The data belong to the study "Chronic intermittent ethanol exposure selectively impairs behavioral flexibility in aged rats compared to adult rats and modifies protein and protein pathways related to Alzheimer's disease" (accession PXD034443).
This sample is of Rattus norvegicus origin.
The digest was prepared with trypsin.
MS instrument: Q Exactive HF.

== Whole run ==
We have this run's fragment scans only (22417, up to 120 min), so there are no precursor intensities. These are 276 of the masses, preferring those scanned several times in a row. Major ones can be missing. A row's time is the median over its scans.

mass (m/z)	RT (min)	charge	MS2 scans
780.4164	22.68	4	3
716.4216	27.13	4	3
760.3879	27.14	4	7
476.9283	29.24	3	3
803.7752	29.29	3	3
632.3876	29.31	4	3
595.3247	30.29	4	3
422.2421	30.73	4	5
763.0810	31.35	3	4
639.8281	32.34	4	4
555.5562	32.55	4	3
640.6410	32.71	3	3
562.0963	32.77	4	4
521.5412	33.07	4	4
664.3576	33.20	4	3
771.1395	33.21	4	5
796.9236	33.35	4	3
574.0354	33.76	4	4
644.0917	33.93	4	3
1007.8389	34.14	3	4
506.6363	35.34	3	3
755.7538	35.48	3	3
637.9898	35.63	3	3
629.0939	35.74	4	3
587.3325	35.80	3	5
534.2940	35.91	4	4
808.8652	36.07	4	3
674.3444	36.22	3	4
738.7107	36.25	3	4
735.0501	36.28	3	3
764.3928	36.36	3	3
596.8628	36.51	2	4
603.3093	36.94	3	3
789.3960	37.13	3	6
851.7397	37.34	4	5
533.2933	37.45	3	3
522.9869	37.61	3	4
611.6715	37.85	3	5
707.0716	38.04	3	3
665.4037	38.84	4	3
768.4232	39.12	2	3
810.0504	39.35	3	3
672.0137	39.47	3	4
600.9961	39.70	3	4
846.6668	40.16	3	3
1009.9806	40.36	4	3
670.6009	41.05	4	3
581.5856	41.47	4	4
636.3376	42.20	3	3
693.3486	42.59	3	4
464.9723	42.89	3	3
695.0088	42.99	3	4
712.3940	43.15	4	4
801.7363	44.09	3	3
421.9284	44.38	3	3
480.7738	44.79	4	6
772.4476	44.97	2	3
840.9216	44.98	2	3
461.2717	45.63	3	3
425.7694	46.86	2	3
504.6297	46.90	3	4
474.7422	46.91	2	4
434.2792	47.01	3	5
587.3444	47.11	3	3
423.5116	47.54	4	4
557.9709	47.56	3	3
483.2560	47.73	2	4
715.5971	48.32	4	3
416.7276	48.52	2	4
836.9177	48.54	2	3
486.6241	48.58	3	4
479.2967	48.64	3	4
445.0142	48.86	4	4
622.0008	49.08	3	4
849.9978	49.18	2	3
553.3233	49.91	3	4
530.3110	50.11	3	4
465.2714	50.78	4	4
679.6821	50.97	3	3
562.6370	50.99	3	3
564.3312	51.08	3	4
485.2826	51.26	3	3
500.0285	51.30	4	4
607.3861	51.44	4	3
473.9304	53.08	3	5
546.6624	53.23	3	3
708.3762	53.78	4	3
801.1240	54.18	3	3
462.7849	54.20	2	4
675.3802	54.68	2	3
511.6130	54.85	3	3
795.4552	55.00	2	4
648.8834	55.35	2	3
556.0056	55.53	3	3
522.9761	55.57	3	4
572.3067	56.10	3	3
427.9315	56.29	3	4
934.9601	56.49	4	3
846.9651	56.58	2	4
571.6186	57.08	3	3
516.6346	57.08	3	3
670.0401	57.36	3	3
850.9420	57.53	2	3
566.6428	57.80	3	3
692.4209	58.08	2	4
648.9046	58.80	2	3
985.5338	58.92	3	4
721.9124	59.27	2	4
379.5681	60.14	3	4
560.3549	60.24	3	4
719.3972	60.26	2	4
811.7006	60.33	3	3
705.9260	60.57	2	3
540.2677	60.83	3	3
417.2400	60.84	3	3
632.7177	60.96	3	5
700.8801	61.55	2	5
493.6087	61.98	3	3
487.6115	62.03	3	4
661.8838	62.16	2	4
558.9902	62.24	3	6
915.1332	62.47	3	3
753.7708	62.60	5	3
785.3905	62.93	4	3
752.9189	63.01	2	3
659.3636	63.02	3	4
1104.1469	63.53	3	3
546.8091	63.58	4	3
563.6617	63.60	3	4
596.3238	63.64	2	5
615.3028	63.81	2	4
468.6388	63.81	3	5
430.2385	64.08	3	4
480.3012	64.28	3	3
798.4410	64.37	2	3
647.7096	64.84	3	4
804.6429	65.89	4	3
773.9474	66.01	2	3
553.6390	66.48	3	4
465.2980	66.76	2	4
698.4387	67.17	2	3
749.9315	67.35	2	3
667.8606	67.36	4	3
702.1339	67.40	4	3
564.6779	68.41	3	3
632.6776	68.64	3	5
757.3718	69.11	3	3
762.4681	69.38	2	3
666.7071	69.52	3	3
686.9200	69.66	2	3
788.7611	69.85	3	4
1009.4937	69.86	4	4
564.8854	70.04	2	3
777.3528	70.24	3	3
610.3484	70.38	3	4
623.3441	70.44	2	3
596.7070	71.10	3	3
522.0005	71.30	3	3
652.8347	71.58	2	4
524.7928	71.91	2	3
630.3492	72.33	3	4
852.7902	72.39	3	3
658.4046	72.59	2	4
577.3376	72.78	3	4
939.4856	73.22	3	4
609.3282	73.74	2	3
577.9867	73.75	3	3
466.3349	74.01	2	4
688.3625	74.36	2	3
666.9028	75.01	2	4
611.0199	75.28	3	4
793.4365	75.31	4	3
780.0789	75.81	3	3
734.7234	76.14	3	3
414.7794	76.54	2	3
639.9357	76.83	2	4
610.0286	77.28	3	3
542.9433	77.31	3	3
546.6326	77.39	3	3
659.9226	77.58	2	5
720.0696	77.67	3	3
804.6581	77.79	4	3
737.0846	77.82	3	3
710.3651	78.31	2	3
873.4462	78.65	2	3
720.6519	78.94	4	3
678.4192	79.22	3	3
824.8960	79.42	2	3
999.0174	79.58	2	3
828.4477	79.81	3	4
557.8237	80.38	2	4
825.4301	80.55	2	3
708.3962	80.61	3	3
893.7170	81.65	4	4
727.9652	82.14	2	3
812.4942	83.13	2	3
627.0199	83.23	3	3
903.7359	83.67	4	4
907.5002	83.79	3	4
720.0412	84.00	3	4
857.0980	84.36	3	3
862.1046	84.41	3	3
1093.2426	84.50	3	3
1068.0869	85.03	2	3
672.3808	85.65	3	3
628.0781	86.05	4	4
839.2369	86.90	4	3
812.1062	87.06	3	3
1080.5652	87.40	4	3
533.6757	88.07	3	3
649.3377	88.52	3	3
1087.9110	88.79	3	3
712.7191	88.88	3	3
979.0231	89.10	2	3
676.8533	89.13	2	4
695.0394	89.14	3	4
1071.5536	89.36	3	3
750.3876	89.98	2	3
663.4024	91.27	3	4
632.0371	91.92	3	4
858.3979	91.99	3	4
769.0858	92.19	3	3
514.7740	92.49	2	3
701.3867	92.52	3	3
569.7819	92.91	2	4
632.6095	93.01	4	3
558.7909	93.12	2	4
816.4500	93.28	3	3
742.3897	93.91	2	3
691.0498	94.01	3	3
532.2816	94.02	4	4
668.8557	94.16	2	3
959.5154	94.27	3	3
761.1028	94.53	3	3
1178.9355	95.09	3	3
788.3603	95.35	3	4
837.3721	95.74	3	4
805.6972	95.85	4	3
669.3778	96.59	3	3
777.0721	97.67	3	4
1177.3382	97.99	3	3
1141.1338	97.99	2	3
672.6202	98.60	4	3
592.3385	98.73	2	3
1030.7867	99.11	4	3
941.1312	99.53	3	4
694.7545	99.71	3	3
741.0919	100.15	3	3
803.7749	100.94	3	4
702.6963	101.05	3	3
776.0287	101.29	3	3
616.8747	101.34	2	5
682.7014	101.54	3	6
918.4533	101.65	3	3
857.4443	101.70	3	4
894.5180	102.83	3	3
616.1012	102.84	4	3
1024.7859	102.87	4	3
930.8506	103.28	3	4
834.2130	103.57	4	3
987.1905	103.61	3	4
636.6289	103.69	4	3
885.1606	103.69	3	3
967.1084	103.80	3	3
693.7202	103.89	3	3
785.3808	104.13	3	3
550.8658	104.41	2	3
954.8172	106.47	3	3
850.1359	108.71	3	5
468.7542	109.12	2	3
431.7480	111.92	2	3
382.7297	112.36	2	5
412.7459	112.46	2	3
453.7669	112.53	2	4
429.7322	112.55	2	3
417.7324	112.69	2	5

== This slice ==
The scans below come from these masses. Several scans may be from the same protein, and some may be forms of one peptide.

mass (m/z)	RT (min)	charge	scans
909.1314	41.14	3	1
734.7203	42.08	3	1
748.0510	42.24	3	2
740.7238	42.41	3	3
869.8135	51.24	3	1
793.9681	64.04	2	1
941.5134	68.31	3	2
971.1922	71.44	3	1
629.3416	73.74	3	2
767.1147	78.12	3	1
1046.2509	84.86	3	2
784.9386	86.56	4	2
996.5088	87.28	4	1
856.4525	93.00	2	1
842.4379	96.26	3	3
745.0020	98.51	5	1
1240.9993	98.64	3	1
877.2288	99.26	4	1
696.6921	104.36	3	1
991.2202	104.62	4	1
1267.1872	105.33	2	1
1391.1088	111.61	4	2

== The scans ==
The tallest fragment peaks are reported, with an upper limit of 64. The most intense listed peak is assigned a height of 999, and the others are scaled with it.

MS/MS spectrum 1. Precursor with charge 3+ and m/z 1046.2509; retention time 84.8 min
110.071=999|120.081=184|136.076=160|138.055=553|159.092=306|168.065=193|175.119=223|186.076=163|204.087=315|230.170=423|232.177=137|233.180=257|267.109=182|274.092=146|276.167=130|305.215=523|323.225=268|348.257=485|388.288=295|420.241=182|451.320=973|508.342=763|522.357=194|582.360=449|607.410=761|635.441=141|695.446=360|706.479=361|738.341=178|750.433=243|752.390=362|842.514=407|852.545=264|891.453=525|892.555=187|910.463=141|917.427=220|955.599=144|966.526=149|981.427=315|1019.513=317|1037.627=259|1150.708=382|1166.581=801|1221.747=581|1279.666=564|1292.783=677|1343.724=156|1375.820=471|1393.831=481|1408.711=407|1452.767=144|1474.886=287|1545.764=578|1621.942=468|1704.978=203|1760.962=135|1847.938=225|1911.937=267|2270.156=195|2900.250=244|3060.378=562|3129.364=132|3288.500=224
First choice: [TMTpro]-K[TMTpro]N[Deamidated]GQLAATVETAGDSELFLMK[TMTpro] - fairly confident; [TMTpro]-N[Deamidated]K[TMTpro]GQLAATVETAGDSELFLMK[TMTpro] - doubtful
From: Fascin (Fscn1, P85845)
Explained peaks for the first candidate:
Imm-F 120.081
whole tag 305.215
y(1) 451.320
y(2) 582.360
y(3) 695.446
y(4) 842.514
b(2) 852.545
y(5) 955.599
b(4) 1037.627
b(5) 1150.708
b(6) 1221.747
b(7) 1292.783
y(9) 1343.724
b(8)-H2O 1375.820
b(8) 1393.831
b(9)-H2O 1474.886
b(10) 1621.942
b(11)-H2O 1704.978

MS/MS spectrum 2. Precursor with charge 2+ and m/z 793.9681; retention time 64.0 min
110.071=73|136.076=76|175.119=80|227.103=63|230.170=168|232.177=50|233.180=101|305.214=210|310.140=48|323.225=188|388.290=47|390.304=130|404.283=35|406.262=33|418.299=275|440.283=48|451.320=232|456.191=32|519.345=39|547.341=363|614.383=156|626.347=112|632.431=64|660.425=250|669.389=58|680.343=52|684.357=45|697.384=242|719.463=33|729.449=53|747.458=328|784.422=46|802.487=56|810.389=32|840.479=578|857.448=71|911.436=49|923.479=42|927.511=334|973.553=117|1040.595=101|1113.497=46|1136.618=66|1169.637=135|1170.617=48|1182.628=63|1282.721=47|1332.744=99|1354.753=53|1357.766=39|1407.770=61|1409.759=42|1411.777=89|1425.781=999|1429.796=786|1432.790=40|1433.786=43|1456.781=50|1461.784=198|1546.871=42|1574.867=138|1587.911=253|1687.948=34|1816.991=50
First choice: [TMTpro]-IEISPEYK[TMTpro] - confident
From: Vascular cell adhesion protein 1 (Vcam1, P29534)
Explained peaks:
Imm-Y 136.076
whole tag 305.214
a(1) 390.304
b(1) 418.299
y(1) 451.320
a(2) 519.345
b(2) 547.341
y(2) 614.383
a(3) 632.431
b(3) 660.425
a(4) 719.463
b(4)-H2O 729.449
b(4) 747.458
y(4) 840.479
y(5) 927.511
b(6) 973.553
y(6) 1040.595
b(7) 1136.618
y(7) 1169.637

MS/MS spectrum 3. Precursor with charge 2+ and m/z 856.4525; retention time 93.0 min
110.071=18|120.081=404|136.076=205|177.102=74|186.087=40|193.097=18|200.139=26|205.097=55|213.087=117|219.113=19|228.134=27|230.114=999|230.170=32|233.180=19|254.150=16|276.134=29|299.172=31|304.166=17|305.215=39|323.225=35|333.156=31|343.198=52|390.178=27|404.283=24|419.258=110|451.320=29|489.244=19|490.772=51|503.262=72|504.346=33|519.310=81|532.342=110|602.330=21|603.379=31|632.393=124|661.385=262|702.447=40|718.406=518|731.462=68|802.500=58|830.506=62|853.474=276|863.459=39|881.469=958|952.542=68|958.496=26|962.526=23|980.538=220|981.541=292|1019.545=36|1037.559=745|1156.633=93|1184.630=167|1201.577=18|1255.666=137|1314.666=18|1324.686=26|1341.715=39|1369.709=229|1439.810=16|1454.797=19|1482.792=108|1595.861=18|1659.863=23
First choice: [TMTpro]-NLEGYVGFANLPN - confident
From: Septin-7 (Septin7, Q9WVC0)
Explained peaks:
Imm-F 120.081
Imm-Y 136.076
int(GF-CO) 177.102
int(AN) 186.087
int(NL-CO) 200.139
int(GF) 205.097
y(2)-NH3 213.087
int(FA) 219.113
int(NL) 228.134
y(2) 230.114
int(GFA) 276.134
int(ANL) 299.172
int(VGF) 304.166
whole tag 305.215
int(FAN) 333.156
y(3) 343.198
int(GFAN) 390.178
b(1) 419.258
a(2) 504.346
b(2) 532.342
b(3) 661.385
b(4) 718.406
a(5) 853.474
b(5)-H2O 863.459
b(5) 881.469
a(6) 952.542
b(6)-H2O 962.526
b(6) 980.538
b(7)-H2O 1019.545
b(7) 1037.559
a(8) 1156.633
b(8) 1184.630
b(9) 1255.666
a(10) 1341.715
b(10) 1369.709
a(11) 1454.797
b(11) 1482.792

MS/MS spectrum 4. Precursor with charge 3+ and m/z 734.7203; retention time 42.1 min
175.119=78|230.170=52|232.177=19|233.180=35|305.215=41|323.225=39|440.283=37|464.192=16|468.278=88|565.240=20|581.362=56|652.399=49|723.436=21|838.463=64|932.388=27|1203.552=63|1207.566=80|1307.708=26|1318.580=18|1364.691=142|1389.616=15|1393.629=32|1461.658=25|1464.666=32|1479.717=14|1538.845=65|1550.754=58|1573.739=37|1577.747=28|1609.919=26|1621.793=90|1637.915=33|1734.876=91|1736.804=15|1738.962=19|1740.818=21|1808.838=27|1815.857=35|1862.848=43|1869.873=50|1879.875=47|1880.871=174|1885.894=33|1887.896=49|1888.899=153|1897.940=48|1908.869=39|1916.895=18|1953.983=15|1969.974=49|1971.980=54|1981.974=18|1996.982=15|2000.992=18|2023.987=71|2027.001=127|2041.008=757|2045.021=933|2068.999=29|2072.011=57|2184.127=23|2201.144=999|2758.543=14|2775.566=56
First choice: [TMTpro]-YLAADK[TMTpro]D[Dehydrated]GNVTC[Carbamidomethyl]ER - fairly confident
From: Fascin (Fscn1, P85845)
Explained peaks:
y(1) 175.119
whole tag 305.215
a(1) 440.283
y(3) 464.192
b(1) 468.278
y(4) 565.240
b(2) 581.362
b(3) 652.399
b(4) 723.436
b(5) 838.463
y(8) 932.388
y(9) 1364.691
y(10) 1479.717
b(9) 1538.845
y(11) 1550.754
a(10) 1609.919
y(12) 1621.793
b(10) 1637.915
y(13) 1734.876
b(11) 1738.962

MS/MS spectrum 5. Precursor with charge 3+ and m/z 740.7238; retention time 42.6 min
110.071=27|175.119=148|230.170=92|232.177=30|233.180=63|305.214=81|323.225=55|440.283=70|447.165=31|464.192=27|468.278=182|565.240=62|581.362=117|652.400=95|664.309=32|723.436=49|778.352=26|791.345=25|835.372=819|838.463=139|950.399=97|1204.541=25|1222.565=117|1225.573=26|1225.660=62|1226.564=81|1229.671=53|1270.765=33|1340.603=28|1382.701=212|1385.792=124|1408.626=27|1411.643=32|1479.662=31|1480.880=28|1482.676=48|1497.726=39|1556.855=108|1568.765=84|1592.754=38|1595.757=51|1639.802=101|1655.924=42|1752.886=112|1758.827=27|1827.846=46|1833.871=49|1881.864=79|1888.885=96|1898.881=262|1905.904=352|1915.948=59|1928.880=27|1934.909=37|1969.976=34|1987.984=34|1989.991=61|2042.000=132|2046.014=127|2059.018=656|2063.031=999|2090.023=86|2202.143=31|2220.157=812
Compared with scan 4, this peptide measures about 18.01 Da heavier. Shared peaks include that scan's b(1), b(2), b(3), b(4), b(5), y(1), y(3) and y(4). Shifted by that mass: scan 4's b(9) to 1556.855, b(10) to 1655.924, y(8) to 950.399, y(9) to 1382.701, y(10) to 1497.726.
First choice: [TMTpro]-YLAADK[TMTpro]DGNVTC[Carbamidomethyl]ER - confident
From: Fascin (Fscn1, P85845)
Explained peaks:
y(1) 175.119
whole tag 305.214
a(1) 440.283
y(3)-NH3 447.165
y(3) 464.192
b(1) 468.278
y(4) 565.240
b(2) 581.362
b(3) 652.400
y(5) 664.309
b(4) 723.436
y(6) 778.352
y(7) 835.372
b(5) 838.463
y(8) 950.399
b(6) 1270.765
y(9) 1382.701
b(7) 1385.792
y(10) 1497.726
b(9) 1556.855
y(11) 1568.765
y(12) 1639.802
b(10) 1655.924
y(13) 1752.886
precursor 2220.157

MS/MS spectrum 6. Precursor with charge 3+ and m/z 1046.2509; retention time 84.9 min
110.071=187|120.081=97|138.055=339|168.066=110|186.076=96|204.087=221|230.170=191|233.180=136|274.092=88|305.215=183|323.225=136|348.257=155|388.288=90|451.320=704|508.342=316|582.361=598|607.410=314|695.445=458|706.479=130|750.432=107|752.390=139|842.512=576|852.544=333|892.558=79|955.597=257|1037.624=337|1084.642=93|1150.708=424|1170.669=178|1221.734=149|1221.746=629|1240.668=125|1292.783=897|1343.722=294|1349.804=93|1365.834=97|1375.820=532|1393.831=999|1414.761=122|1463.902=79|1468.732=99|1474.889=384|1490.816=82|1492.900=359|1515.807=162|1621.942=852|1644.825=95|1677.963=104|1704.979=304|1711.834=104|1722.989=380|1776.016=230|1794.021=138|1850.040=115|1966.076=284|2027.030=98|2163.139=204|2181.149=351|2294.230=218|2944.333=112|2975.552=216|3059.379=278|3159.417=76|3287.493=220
The same precursor as scan 1 and at about the same time. Recurring here: that scan's b(8), b(10), y(1), y(2), y(3), y(4), y(5) and y(9).
First choice: [TMTpro]-K[TMTpro]N[Deamidated]GQLAATVETAGDSELFLMK[TMTpro] - confident
From: Fascin (Fscn1, P85845)
Explained peaks:
Imm-F 120.081
whole tag 305.215
y(1) 451.320
y(2) 582.361
y(3) 695.445
y(4) 842.512
b(2) 852.544
y(5) 955.597
b(4) 1037.624
y(6) 1084.642
b(5) 1150.708
b(6) 1221.746
b(7) 1292.783
y(9) 1343.722
a(8) 1365.834
b(8)-H2O 1375.820
b(8) 1393.831
y(10) 1414.761
b(9)-H2O 1474.889
b(9) 1492.900
y(11) 1515.807
b(10) 1621.942
b(11)-H2O 1704.979
b(11) 1722.989
b(12)-H2O 1776.016
b(12) 1794.021
b(14) 1966.076

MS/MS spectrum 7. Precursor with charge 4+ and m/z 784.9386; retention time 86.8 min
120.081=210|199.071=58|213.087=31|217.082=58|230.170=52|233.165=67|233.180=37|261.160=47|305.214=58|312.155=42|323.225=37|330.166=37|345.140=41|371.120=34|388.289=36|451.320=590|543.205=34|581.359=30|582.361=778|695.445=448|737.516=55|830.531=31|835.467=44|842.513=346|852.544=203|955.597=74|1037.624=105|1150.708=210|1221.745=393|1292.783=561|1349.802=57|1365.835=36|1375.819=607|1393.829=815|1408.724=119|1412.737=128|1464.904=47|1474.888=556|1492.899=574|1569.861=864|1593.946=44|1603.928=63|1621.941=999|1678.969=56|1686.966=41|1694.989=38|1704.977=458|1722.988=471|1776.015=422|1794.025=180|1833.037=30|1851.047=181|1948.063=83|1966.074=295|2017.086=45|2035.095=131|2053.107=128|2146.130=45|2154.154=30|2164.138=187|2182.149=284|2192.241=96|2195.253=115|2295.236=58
The same neutral mass as scan 1, at another charge, but 2 min later. The peaks in common include scan 1's b(7), b(8), b(10), y(1), y(2), y(3), y(4) and y(5).
First choice: [TMTpro]-K[TMTpro]N[Deamidated]GQLAATVETAGDSELFLMK[TMTpro] - confident
From: Fascin (Fscn1, P85845)
Explained peaks:
Imm-F 120.081
int(SE-H2O) 199.071
int(SE) 217.082
int(LF-CO) 233.165
int(LF) 261.160
whole tag 305.214
int(TVE-H2O) 312.155
int(TVE) 330.166
int(TAGD) 345.140
y(1) 451.320
y(2) 582.361
y(3) 695.445
b(1) 737.516
y(4) 842.513
b(2) 852.544
y(5) 955.597
b(4) 1037.624
b(5) 1150.708
b(6) 1221.745
b(7) 1292.783
a(8) 1365.835
b(8)-H2O 1375.819
b(8) 1393.829
a(9) 1464.904
b(9)-H2O 1474.888
b(9) 1492.899
a(10) 1593.946
b(10)-H2O 1603.928
b(10) 1621.941
a(11) 1694.989
b(11)-H2O 1704.977
b(11) 1722.988
b(12)-H2O 1776.015
b(12) 1794.025
b(13)-H2O 1833.037
b(13) 1851.047
b(14)-H2O 1948.063
b(14) 1966.074
b(15)-H2O 2035.095
b(15) 2053.107
a(16) 2154.154
b(16)-H2O 2164.138
b(16) 2182.149
b(17) 2295.236

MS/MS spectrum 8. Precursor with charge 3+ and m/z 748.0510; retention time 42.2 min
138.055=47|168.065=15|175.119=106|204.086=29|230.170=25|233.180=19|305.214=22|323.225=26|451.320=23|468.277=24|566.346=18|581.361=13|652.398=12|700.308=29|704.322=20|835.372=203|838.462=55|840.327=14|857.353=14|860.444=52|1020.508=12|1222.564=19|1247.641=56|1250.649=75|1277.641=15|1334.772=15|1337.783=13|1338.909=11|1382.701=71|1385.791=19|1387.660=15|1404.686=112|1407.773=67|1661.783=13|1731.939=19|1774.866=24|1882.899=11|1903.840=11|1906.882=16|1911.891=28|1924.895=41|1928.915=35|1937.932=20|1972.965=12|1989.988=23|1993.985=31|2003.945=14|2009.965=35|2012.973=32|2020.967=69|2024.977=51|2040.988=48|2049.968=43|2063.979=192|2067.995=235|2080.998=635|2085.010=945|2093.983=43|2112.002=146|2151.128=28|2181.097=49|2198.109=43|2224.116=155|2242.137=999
First choice: [TMTpro]-YLAADK[TMTpro]DGNVTC[Carbamidomethyl]ER plus a sodium ion in place of a proton (+21.982 Da), site not determined - tentative
From: Fascin (Fscn1, P85845), if the peptide is right
Explained peaks:
y(1) 175.119
whole tag 305.214
b(1) 468.277
b(2) 581.361
b(3) 652.398
y(7) 835.372
b(5) 860.444
y(9) 1382.701
b(7) 1407.773
y(12) 1661.783
y(13) 1774.866
precursor 2242.137

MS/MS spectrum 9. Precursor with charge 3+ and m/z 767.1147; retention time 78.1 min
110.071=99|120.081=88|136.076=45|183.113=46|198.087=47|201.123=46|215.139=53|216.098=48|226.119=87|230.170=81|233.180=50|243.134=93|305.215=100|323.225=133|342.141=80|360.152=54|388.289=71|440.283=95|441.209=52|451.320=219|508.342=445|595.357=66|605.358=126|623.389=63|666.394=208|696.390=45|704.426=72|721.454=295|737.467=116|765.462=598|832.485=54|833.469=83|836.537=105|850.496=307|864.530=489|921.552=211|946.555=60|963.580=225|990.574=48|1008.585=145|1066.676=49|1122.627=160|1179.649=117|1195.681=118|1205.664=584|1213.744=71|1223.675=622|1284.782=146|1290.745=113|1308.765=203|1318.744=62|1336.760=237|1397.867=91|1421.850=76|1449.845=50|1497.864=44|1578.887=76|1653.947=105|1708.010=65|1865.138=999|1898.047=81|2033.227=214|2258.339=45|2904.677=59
First choice: DRLPLAVVGSNTIIEVNGK[TMTpro] - confident
From: Septin-7 (Septin7, Q9WVC0)
Explained peaks:
int(NT-H2O) 198.087
int(TI) 215.139
int(NT) 216.098
int(IE) 243.134
whole tag 305.215
int(GSNT) 360.152
y(1) 451.320
y(2) 508.342
b(5) 595.357
y(3)-NH3 605.358
b(6) 666.394
y(4)-NH3 704.426
y(4) 721.454
a(7) 737.467
b(7) 765.462
y(5)-H2O 832.485
y(5)-NH3 833.469
a(8) 836.537
y(5) 850.496
b(8) 864.530
b(9) 921.552
y(6)-NH3 946.555
y(6) 963.580
b(10)-H2O 990.574
b(10) 1008.585
b(11) 1122.627
a(12) 1195.681
b(12)-H2O 1205.664
b(12) 1223.675
a(13) 1308.765
b(13)-H2O 1318.744
b(13) 1336.760
a(14) 1421.850
b(14) 1449.845
b(15) 1578.887

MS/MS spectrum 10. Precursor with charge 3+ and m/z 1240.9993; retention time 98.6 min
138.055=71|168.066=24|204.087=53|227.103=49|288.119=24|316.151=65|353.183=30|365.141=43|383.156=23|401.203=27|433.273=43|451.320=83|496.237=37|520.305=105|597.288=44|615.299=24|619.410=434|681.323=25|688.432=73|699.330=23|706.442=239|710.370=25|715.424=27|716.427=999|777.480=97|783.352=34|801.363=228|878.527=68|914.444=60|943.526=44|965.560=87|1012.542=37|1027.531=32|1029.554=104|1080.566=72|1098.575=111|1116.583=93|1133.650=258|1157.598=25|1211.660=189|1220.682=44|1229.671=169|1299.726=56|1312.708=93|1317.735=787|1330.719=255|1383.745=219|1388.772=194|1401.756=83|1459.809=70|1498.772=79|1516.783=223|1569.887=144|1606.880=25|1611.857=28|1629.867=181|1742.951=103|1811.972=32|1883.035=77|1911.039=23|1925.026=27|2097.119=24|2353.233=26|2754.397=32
First choice: [TMTpro]-GASPVPESSLTADLLSVDAFAAPSPASTASPAK[TMTpro] - confident
From: Isoform 2 of Clathrin coat assembly protein AP180 (Snap91, Q05140-2) (or a close relative)
Explained peaks:
int(PE) 227.103
int(TAD) 288.119
int(APSP) 353.183
int(LTAD) 401.203
b(2) 433.273
y(1) 451.320
b(3) 520.305
int(PVPESS) 597.288
int(PESSLT) 615.299
y(3) 619.410
y(4)-H2O 688.432
y(4) 706.442
b(5) 716.427
y(5) 777.480
y(6) 878.527
y(7) 965.560
b(8) 1029.554
b(9)-H2O 1098.575
b(9) 1116.583
y(9) 1133.650
b(10)-H2O 1211.660
y(10) 1220.682
b(10) 1229.671
y(11)-H2O 1299.726
b(11)-H2O 1312.708
y(11) 1317.735
b(11) 1330.719
b(12)-H2O 1383.745
y(12) 1388.772
b(12) 1401.756
y(13) 1459.809
b(13)-H2O 1498.772
b(13) 1516.783
y(14) 1606.880
b(14)-H2O 1611.857
b(14) 1629.867
b(15) 1742.951
b(16)-H2O 1811.972
b(17)-H2O 1911.039
b(19)-H2O 2097.119

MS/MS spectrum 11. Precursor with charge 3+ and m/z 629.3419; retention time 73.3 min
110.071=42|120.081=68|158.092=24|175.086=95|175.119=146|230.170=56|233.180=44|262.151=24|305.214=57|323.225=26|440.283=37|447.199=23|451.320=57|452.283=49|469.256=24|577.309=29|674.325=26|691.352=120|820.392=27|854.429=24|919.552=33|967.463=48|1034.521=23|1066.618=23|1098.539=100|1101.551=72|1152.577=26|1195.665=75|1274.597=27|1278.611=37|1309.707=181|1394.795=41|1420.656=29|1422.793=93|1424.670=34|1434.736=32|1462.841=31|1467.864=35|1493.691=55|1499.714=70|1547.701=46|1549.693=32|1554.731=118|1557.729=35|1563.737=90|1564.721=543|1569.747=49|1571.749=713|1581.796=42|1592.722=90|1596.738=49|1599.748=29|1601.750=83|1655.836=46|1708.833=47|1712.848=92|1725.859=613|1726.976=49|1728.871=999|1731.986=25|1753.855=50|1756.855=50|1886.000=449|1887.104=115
First choice: unassigned

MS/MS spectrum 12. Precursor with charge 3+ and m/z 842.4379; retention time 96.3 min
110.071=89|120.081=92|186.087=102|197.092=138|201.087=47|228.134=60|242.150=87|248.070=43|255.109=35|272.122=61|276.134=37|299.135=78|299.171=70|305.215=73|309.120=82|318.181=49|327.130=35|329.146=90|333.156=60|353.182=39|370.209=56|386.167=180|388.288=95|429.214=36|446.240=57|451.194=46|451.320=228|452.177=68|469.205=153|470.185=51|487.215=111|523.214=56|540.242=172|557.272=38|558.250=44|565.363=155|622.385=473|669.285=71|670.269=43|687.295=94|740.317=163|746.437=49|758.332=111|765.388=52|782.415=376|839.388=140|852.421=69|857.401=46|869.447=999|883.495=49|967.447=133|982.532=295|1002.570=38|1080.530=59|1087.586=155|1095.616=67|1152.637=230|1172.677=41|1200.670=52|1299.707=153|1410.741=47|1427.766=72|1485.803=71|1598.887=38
First choice: [Acetyl]-TANGTAEAVQIQFGLISC[Carbamidomethyl]GNK[TMTpro] - confident
From: Fascin (Fscn1, P85845)
Explained peaks:
Imm-F 120.081
int(AN) 186.087
b(2)-H2O 197.092
int(AE) 201.087
int(VQ) 228.134
int(QI) 242.150
int(SC[Carbamidomethyl]) 248.070
int(AEA) 272.122
int(QF) 276.134
int(AVQ) 299.171
whole tag 305.215
int(FGL) 318.181
b(3) 329.146
int(QFG) 333.156
int(QIQ) 370.209
b(4) 386.167
int(IQFG) 446.240
y(1) 451.320
b(5)-H2O 469.205
b(5)-NH3 470.185
b(5) 487.215
b(6)-H2O 540.242
b(6) 558.250
y(2) 565.363
y(3) 622.385
b(7)-H2O 669.285
b(7)-NH3 670.269
b(7) 687.295
b(8)-H2O 740.317
b(8) 758.332
y(4)-NH3 765.388
y(4) 782.415
b(9)-H2O 839.388
y(5)-NH3 852.421
b(9) 857.401
y(5) 869.447
b(10)-H2O 967.447
y(6) 982.532
b(11)-H2O 1080.530
y(7) 1095.616
y(8) 1152.637
y(9) 1299.707
y(10)-NH3 1410.741
y(10) 1427.766

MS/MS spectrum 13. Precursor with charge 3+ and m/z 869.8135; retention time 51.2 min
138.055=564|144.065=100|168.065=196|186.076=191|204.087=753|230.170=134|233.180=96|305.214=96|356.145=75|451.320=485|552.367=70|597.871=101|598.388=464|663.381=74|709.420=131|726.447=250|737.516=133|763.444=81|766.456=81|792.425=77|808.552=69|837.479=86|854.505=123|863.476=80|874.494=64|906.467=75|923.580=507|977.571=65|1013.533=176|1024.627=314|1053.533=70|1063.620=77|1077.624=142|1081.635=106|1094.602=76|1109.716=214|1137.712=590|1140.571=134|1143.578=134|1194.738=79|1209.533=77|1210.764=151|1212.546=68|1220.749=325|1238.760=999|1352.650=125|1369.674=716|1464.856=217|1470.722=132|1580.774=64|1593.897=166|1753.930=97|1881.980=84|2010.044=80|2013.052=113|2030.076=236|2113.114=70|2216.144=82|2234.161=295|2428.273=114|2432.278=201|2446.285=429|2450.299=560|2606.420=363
First choice: [TMTpro]-K[TMTpro]ADTLTPEEC[Carbamidomethyl]QQFK[TMTpro] - confident
From: Septin-7 (Septin7, Q9WVC0)
Explained peaks:
whole tag 305.214
int(PEE) 356.145
y(1) 451.320
y(2) 598.388
y(3)-NH3 709.420
y(3) 726.447
b(1) 737.516
b(2) 808.552
y(4)-NH3 837.479
y(4) 854.505
b(3) 923.580
b(4) 1024.627
a(5) 1109.716
b(5) 1137.712
y(6) 1143.578
a(6) 1210.764
b(6)-H2O 1220.749
b(6) 1238.760
y(8)-NH3 1352.650
y(8) 1369.674
b(8) 1464.856
y(9) 1470.722
b(9) 1593.897
b(10) 1753.930
b(11) 1881.980
b(12) 2010.044

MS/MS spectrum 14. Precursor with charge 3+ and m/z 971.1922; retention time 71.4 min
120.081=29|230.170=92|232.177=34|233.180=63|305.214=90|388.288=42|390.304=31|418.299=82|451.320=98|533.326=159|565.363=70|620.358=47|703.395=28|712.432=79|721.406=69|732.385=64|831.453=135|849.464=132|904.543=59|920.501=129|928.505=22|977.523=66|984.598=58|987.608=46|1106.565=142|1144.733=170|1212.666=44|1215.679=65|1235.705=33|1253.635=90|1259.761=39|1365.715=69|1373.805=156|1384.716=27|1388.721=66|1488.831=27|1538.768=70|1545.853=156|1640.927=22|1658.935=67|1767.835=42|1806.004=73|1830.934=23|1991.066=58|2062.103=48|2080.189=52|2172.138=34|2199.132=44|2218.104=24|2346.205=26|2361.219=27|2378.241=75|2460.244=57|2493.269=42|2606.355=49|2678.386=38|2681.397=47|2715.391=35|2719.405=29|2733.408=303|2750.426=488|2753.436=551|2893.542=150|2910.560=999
First choice: [TMTpro]-LDSTQAGEFLGDNDK[TMTpro]FNK[TMTpro] - confident
From: Brefeldin A-inhibited guanine nucleotide-exchange protein 1 (Arfgef1, D4A631)
Explained peaks:
Imm-F 120.081
whole tag 305.214
a(1) 390.304
b(1) 418.299
y(1) 451.320
b(2) 533.326
y(2) 565.363
b(3) 620.358
b(4)-H2O 703.395
y(3) 712.432
b(4) 721.406
b(5)-H2O 831.453
b(5) 849.464
b(6) 920.501
b(7) 977.523
b(8) 1106.565
y(4) 1144.733
b(9) 1253.635
y(5) 1259.761
y(6) 1373.805
y(7) 1488.831
b(12) 1538.768
y(8) 1545.853
y(9)-H2O 1640.927
y(9) 1658.935
b(14) 1767.835
y(10) 1806.004
y(16)-H2O 2361.219

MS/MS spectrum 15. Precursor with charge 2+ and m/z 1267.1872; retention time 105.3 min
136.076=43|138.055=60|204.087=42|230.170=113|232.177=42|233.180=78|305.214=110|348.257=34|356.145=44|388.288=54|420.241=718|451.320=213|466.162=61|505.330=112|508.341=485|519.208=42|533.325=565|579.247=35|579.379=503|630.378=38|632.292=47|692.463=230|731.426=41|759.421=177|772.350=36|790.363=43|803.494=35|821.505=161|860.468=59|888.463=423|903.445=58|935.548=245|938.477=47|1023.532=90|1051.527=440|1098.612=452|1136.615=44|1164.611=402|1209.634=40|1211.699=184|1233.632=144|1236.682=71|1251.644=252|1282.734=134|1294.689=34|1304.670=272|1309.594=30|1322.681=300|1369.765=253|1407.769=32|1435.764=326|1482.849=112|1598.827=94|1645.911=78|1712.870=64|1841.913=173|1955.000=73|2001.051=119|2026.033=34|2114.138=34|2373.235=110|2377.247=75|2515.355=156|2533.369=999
First choice: [TMTpro]-DLPEEYLSAIYNEIAGK[TMTpro] - confident
From: Brefeldin A-inhibited guanine nucleotide-exchange protein 1 (Arfgef1, D4A631)
Explained peaks:
Imm-Y 136.076
whole tag 305.214
int(PEE) 356.145
b(1) 420.241
y(1) 451.320
a(2) 505.330
y(2) 508.341
int(PEEY) 519.208
b(2) 533.325
y(3) 579.379
b(3) 630.378
int(PEEYL) 632.292
y(4) 692.463
a(4) 731.426
b(4) 759.421
y(5)-H2O 803.494
y(5) 821.505
a(5) 860.468
b(5) 888.463
y(6) 935.548
a(6) 1023.532
b(6) 1051.527
y(7) 1098.612
a(7) 1136.615
b(7) 1164.611
y(8) 1211.699
b(8)-H2O 1233.632
b(8) 1251.644
y(9) 1282.734
a(9) 1294.689
b(9)-H2O 1304.670
b(9) 1322.681
y(10) 1369.765
a(10) 1407.769
b(10) 1435.764
y(11) 1482.849
b(11) 1598.827
y(12) 1645.911
b(12) 1712.870
b(13) 1841.913
b(14) 1955.000
y(15) 2001.051
b(15) 2026.033
y(16) 2114.138
precursor 2533.369

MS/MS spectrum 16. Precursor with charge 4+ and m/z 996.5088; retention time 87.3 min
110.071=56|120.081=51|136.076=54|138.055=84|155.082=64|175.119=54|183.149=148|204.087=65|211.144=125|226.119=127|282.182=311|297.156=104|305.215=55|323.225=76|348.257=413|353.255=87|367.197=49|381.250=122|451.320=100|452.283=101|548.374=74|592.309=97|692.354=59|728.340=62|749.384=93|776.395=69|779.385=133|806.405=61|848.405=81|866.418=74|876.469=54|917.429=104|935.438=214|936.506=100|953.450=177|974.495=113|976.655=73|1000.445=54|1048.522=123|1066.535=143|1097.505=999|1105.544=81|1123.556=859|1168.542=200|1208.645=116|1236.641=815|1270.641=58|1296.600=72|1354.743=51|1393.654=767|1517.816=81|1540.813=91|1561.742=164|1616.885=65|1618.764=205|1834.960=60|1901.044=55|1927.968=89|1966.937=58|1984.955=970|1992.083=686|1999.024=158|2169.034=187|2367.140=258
First choice: [TMTpro]-ENSGSSSIGIPIAVPTPSPPTAGPAPGAAPGSQYGTMTR - confident
From: a variant or close relative of Abl interactor 1 (Abi1, Q9QZM5)
Explained peaks:
Imm-Y 136.076
int(GP) 155.082
y(1) 175.119
int(IP-CO) 183.149
int(IP) 211.144
int(AGP) 226.119
int(PIA) 282.182
int(AGPA) 297.156
whole tag 305.215
int(PPTA) 367.197
int(IGIP) 381.250
b(4) 692.354
y(6) 728.340
b(5) 779.385
b(6)-H2O 848.405
b(6) 866.418
b(7)-H2O 935.438
b(7) 953.450
y(9) 1000.445
b(8)-H2O 1048.522
b(8) 1066.535
y(10) 1097.505
b(9)-H2O 1105.544
b(9) 1123.556
y(11) 1168.542
a(10) 1208.645
b(10) 1236.641
y(13) 1296.600
y(14) 1393.654
b(13) 1517.816
y(16) 1561.742
b(14) 1616.885
y(17) 1618.764
y(21)-H2O 1966.937
y(21) 1984.955
y(23) 2169.034
y(25) 2367.140

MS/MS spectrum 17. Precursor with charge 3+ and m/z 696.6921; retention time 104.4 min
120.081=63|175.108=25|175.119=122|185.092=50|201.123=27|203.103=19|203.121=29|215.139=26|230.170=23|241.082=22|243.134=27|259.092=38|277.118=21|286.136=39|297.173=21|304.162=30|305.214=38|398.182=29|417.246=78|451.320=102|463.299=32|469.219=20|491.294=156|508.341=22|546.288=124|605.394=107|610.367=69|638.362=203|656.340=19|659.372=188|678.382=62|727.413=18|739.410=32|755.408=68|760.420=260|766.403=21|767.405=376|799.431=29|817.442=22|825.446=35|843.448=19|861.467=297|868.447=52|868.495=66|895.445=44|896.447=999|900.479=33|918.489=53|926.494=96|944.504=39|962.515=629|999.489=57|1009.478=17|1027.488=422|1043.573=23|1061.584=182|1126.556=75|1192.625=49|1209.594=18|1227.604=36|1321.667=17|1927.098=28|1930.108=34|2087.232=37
First choice: [TMTpro]-WFEEMVTTTLELER - confident
From: Growth arrest-specific protein 7 (Gas7, O55148)
Explained peaks:
Imm-F 120.081
int(TT-CO) 175.108
y(1) 175.119
int(TT-H2O) 185.092
int(VT) 201.123
int(TT) 203.103
int(TL) 215.139
int(EE-H2O) 241.082
int(LE) 243.134
int(EE) 259.092
int(FE) 277.118
y(2) 304.162
whole tag 305.214
y(3) 417.246
a(1) 463.299
b(1) 491.294
y(4) 546.288
a(2) 610.367
b(2) 638.362
y(5) 659.372
a(3) 739.410
y(6) 760.420
b(3) 767.405
y(7) 861.467
a(4) 868.447
b(4) 896.447
y(8)-H2O 944.504
y(8) 962.515
a(5) 999.489
b(5)-H2O 1009.478
b(5) 1027.488
y(9)-H2O 1043.573
y(9) 1061.584
b(6) 1126.556
y(10) 1192.625
b(7)-H2O 1209.594
b(7) 1227.604
y(11) 1321.667
Further peaks fit a co-eluting peptide: [TMTpro]-MYGVLPWNAFPGK[TMTpro] [z=3] - y(1) 451.320, y(2) 508.341, y(3) 605.394, b(3) 656.340, b(4) 755.408, b(5) 868.495

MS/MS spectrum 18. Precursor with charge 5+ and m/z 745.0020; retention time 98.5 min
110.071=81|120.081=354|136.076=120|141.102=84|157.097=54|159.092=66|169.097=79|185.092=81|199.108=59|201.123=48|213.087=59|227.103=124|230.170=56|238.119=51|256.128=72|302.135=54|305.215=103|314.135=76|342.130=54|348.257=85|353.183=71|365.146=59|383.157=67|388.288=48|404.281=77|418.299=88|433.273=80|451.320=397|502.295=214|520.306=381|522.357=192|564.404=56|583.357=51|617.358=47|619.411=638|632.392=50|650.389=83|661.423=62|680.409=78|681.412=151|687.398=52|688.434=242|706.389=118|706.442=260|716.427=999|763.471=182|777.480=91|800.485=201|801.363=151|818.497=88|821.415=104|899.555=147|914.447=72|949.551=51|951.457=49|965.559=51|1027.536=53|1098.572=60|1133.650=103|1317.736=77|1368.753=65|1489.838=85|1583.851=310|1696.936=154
The same neutral mass as scan 10, at another charge and at about the same time. The peaks in common include that scan's b(5), y(1), y(3), y(4), y(5), y(7), y(9) and y(11).
First choice: [TMTpro]-GASPVPESSLTADLLSVDAFAAPSPASTASPAK[TMTpro] - fairly confident
From: Isoform 2 of Clathrin coat assembly protein AP180 (Snap91, Q05140-2) (or a close relative)
Explained peaks:
Imm-F 120.081
int(AP-CO) 141.102
int(SP-CO) 157.097
int(AP) 169.097
int(SP) 185.092
int(PE-CO) 199.108
int(SL) 201.123
int(PE) 227.103
int(ASP-H2O) 238.119
int(ASP) 256.128
int(SVD) 302.135
whole tag 305.215
int(PES) 314.135
int(APSP) 353.183
b(2) 433.273
y(1) 451.320
b(3)-H2O 502.295
b(3) 520.306
y(2) 522.357
b(4) 617.358
y(3) 619.411
y(4)-H2O 688.434
y(4) 706.442
b(5) 716.427
y(5) 777.480
y(7) 965.559
b(9)-H2O 1098.572
y(9) 1133.650
y(11) 1317.736

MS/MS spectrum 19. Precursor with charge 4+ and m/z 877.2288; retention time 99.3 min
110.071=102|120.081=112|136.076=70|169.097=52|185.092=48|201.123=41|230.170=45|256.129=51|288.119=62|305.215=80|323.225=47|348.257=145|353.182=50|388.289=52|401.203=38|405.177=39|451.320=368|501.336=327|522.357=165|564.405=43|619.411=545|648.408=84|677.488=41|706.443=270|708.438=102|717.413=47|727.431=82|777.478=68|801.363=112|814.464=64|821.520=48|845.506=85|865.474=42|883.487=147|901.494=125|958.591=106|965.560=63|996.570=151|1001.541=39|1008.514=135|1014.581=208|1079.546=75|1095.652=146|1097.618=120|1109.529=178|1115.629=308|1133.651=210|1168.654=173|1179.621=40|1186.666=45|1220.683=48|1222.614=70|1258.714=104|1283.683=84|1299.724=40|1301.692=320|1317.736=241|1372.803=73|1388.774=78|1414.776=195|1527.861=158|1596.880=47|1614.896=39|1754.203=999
Relative to scan 18, this peptide measures about 215.09 Da lighter. Shared peaks include scan 18's y(1), y(2), y(3), y(4), y(5), y(7), y(9) and y(11). Moved by the same mass: that scan's b(5) to 501.336 (b(2) here).
First choice: [TMTpro]-PVPESSLTADLLSVDAFAAPSPASTASPAK[TMTpro] - confident
From: Isoform 2 of Clathrin coat assembly protein AP180 (Snap91, Q05140-2) (or a close relative)
Explained peaks:
Imm-F 120.081
int(AP) 169.097
int(PS) 185.092
int(SL) 201.123
int(APS) 256.129
int(TAD) 288.119
whole tag 305.215
int(APSP) 353.182
int(LTAD) 401.203
int(DAFA) 405.177
y(1) 451.320
b(2) 501.336
y(2) 522.357
y(3) 619.411
y(4) 706.443
b(4) 727.431
y(5) 777.478
b(5) 814.464
b(6)-H2O 883.487
b(6) 901.494
y(7) 965.560
b(7)-H2O 996.570
b(7) 1014.581
b(8)-H2O 1097.618
b(8) 1115.629
y(9) 1133.651
b(9)-H2O 1168.654
b(9) 1186.666
y(10) 1220.683
b(10)-H2O 1283.683
y(11)-H2O 1299.724
b(10) 1301.692
y(11) 1317.736
y(12) 1388.774
b(11) 1414.776
b(12) 1527.861
b(13)-H2O 1596.880
b(13) 1614.896

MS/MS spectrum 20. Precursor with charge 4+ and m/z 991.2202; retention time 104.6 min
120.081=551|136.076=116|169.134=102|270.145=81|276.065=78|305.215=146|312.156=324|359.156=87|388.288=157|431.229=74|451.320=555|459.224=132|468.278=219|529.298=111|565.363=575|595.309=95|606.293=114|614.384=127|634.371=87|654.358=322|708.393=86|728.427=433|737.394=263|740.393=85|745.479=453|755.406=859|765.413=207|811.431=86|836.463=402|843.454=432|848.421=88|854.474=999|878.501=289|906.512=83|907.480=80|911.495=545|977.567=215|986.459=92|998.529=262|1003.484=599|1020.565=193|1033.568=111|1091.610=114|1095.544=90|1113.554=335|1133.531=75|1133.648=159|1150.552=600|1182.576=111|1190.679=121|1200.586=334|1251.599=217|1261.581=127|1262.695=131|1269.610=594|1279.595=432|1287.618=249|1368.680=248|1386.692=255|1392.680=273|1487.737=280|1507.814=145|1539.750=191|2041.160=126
First choice: [TMTpro]-YWTVGSDSSVTSSSDTPVDFFLEFC[Carbamidomethyl]DYNK[TMTpro] - confident
From: Fascin (Fscn1, P85845)
Explained peaks:
Imm-F 120.081
Imm-Y 136.076
int(C[Carbamidomethyl]D) 276.065
whole tag 305.215
int(PVD) 312.156
int(VGSD) 359.156
y(1) 451.320
int(PVDF) 459.224
b(1) 468.278
y(2) 565.363
int(PVDFF) 606.293
b(2) 654.358
y(3) 728.427
b(3)-H2O 737.394
b(3) 755.406
b(4)-H2O 836.463
y(4) 843.454
b(4) 854.474
b(5) 911.495
y(5)-NH3 986.459
b(6) 998.529
y(5) 1003.484
b(7)-H2O 1095.544
b(7) 1113.554
y(6)-NH3 1133.531
y(6) 1150.552
b(8)-H2O 1182.576
b(8) 1200.586
y(7)-H2O 1261.581
b(9)-H2O 1269.610
y(7) 1279.595
b(9) 1287.618
b(10)-H2O 1368.680
b(10) 1386.692
y(8) 1392.680
b(11) 1487.737
y(9) 1539.750

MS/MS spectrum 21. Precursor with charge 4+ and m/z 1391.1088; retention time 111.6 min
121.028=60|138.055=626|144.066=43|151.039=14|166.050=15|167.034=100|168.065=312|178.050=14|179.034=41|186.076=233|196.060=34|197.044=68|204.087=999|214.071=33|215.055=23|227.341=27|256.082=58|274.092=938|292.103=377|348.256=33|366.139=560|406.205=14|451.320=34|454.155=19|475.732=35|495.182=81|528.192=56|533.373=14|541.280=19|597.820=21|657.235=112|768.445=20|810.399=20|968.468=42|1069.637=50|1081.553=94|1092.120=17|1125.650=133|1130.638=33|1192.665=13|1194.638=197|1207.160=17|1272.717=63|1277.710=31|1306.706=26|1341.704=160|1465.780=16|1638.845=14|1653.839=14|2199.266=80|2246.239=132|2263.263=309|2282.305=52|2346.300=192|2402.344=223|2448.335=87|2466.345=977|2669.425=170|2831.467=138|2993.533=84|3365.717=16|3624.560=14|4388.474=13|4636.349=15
First choice: [TMTpro]-M[Oxidation]TQESALIFPFLN[Glycan:HexNAc5Hex6Fuc1NeuAc4]K[TMTpro] - fairly confident
From: Cell adhesion molecule 3 (Cadm3, Q1WIM3)
Explained peaks:
HexNAc fragment oxonium 138.055
HexNAc fragment oxonium 144.066
HexNAc-2H2O oxonium 168.065
HexNAc-H2O oxonium 186.076
HexNAc oxonium 204.087
NeuAc-H2O oxonium 274.092
NeuAc oxonium 292.103
HexHexNAc oxonium 366.139
y(1) 451.320
Hex2HexNAc oxonium 528.192
HexHexNAcNeuAc oxonium 657.235
b(4) 810.399
b(6) 968.468
y(6) 1069.637
b(7) 1081.553
b(8)-CH4SO 1130.638
b(8) 1194.638
b(9)-CH4SO 1277.710
Y1+Fuc²⁺ 1306.706
b(9) 1341.704
Y0 2263.263
Y1 2466.345
Y2 2669.425
Y3 2831.467
Y4 2993.533

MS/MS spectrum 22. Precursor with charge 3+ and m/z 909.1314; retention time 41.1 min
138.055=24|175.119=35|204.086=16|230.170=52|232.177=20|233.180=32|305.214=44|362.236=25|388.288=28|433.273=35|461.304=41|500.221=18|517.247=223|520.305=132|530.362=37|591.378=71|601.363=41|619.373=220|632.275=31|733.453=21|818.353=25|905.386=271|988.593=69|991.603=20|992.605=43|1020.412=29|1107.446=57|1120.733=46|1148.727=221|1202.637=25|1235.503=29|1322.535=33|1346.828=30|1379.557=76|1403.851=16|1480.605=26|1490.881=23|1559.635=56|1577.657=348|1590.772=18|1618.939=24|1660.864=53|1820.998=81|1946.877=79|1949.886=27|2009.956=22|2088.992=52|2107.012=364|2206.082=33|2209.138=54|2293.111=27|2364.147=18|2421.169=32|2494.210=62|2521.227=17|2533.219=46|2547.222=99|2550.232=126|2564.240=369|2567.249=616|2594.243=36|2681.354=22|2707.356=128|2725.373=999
First choice: [TMTpro]-GASVPK[TMTpro]PTGSQSDSWDNNNR - confident
From: Trinucleotide repeat containing adaptor 6B (Tnrc6b, A0A0G2K6R0)
Explained peaks:
y(1) 175.119
whole tag 305.214
b(1) 362.236
b(2) 433.273
y(4)-NH3 500.221
y(4) 517.247
b(3) 520.305
int(PK[TMTpro]) 530.362
a(4) 591.378
b(4)-H2O 601.363
b(4) 619.373
y(5) 632.275
y(6) 818.353
y(7) 905.386
y(8) 1020.412
y(9) 1107.446
a(6) 1120.733
b(6) 1148.727
y(10) 1235.503
y(11) 1322.535
b(8) 1346.828
y(12) 1379.557
b(9) 1403.851
y(13) 1480.605
b(10) 1490.881
y(14)-H2O 1559.635
y(14) 1577.657
b(11) 1618.939
b(13) 1820.998
y(15) 2009.956
y(16)-H2O 2088.992
y(16) 2107.012
y(17) 2206.082
b(16) 2209.138
y(18) 2293.111
y(19) 2364.147
precursor 2725.373

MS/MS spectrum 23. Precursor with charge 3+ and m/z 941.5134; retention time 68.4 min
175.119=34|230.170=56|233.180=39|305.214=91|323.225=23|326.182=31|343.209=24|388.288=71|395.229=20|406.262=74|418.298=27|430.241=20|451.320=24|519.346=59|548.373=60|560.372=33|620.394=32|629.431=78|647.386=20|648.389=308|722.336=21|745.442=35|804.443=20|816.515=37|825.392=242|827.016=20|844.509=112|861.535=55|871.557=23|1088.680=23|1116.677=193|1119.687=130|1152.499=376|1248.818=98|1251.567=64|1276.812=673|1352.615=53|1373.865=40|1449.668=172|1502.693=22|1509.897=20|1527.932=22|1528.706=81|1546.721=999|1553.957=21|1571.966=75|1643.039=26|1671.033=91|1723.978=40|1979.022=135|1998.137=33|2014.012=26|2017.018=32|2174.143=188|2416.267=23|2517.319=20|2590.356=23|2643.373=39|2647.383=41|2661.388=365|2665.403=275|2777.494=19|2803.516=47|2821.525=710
First choice: [TMTpro]-TLEPVK[TMTpro]PPTVPN[Deamidated]DYMTSPAR - fairly confident
From: Abl interactor 1 (Abi1, Q9QZM5)
Explained peaks:
y(1) 175.119
whole tag 305.214
y(3)-NH3 326.182
y(3) 343.209
int(PPTV) 395.229
b(1) 406.262
y(4) 430.241
b(2) 519.346
a(3) 620.394
int(PVK[TMTpro]) 629.431
b(3) 648.389
b(4) 745.442
a(5) 816.515
y(7) 825.392
b(10)-H2O²⁺ 827.016
b(5) 844.509
y(10) 1152.499
a(6) 1248.818
y(11) 1251.567
b(6) 1276.812
y(12) 1352.615
b(7) 1373.865
y(13) 1449.668
y(14)-H2O 1528.706
y(14) 1546.721
b(9)-H2O 1553.957
b(9) 1571.966
a(10) 1643.039
b(10) 1671.033
y(15) 1979.022
b(13) 1998.137

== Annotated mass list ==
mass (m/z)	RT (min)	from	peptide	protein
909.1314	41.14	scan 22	[TMTpro]-GASVPK[TMTpro]PTGSQSDSWDNNNR	Tnrc6b
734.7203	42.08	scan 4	[TMTpro]-YLAADK[TMTpro]D[Dehydrated]GNVTC[Carbamidomethyl]ER	Fscn1
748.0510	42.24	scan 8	[TMTpro]-YLAADK[TMTpro]DGNVTC[Carbamidomethyl]ER with a sodium ion in place of a proton (+21.982 Da) (unlocalised) (only a guess)	Fscn1, if the peptide is right
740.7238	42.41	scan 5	[TMTpro]-YLAADK[TMTpro]DGNVTC[Carbamidomethyl]ER	Fscn1
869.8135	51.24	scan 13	[TMTpro]-K[TMTpro]ADTLTPEEC[Carbamidomethyl]QQFK[TMTpro]	Septin7
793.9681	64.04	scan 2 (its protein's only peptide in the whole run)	[TMTpro]-IEISPEYK[TMTpro]	Vcam1 (rests on one peptide)
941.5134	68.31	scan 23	[TMTpro]-TLEPVK[TMTpro]PPTVPN[Deamidated]DYMTSPAR	Abi1
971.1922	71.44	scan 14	[TMTpro]-LDSTQAGEFLGDNDK[TMTpro]FNK[TMTpro]	Arfgef1
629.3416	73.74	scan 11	unassigned	-
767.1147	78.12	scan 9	DRLPLAVVGSNTIIEVNGK[TMTpro]	Septin7
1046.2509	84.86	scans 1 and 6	[TMTpro]-K[TMTpro]N[Deamidated]GQLAATVETAGDSELFLMK[TMTpro]	Fscn1
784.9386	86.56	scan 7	[TMTpro]-K[TMTpro]N[Deamidated]GQLAATVETAGDSELFLMK[TMTpro]	Fscn1
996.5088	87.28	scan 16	[TMTpro]-ENSGSSSIGIPIAVPTPSPPTAGPAPGAAPGSQYGTMTR	a variant or close relative of Abi1
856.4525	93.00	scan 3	[TMTpro]-NLEGYVGFANLPN	Septin7
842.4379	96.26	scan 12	[Acetyl]-TANGTAEAVQIQFGLISC[Carbamidomethyl]GNK[TMTpro]	Fscn1
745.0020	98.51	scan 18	[TMTpro]-GASPVPESSLTADLLSVDAFAAPSPASTASPAK[TMTpro]	Snap91 (or a close relative)
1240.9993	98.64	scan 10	[TMTpro]-GASPVPESSLTADLLSVDAFAAPSPASTASPAK[TMTpro]	Snap91 (or a close relative)
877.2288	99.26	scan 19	[TMTpro]-PVPESSLTADLLSVDAFAAPSPASTASPAK[TMTpro]	Snap91 (or a close relative)
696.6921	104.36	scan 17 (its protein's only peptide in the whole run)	[TMTpro]-WFEEMVTTTLELER	Gas7 (rests on one peptide)
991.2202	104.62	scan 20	[TMTpro]-YWTVGSDSSVTSSSDTPVDFFLEFC[Carbamidomethyl]DYNK[TMTpro]	Fscn1
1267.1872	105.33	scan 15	[TMTpro]-DLPEEYLSAIYNEIAGK[TMTpro]	Arfgef1
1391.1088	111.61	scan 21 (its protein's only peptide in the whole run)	[TMTpro]-M[Oxidation]TQESALIFPFLN[Glycan:HexNAc5Hex6Fuc1NeuAc4]K[TMTpro]	Cadm3 (rests on one peptide)

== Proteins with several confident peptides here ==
- Scans 1, 4, 5, 6, 7, 12 and 20: 4 peptides of Fascin (Fscn1, P85845). These scans cover residues 2-22, 69-82, 359-379 and 432-460 of its 493 residues. Scan 8 may belong here too.
- Scans 3, 9 and 13: 3 peptides of Septin-7 (Septin7, Q9WVC0). These scans cover residues 25-37, 194-207 and 241-259 of its 436 residues.
- Scans 10, 18 and 19: 2 peptides of Isoform 2 of Clathrin coat assembly protein AP180 (Snap91, Q05140-2). These scans cover residues 598-630 of its 896 residues. Each could also come from a close relative.
- Scans 14 and 15: 2 peptides of Brefeldin A-inhibited guanine nucleotide-exchange protein 1 (Arfgef1, D4A631). These scans cover residues 740-757 and 861-877 of its 1846 residues.
- Scans 16 and 23: 2 peptides of Abl interactor 1 (Abi1, Q9QZM5) or of its close relatives.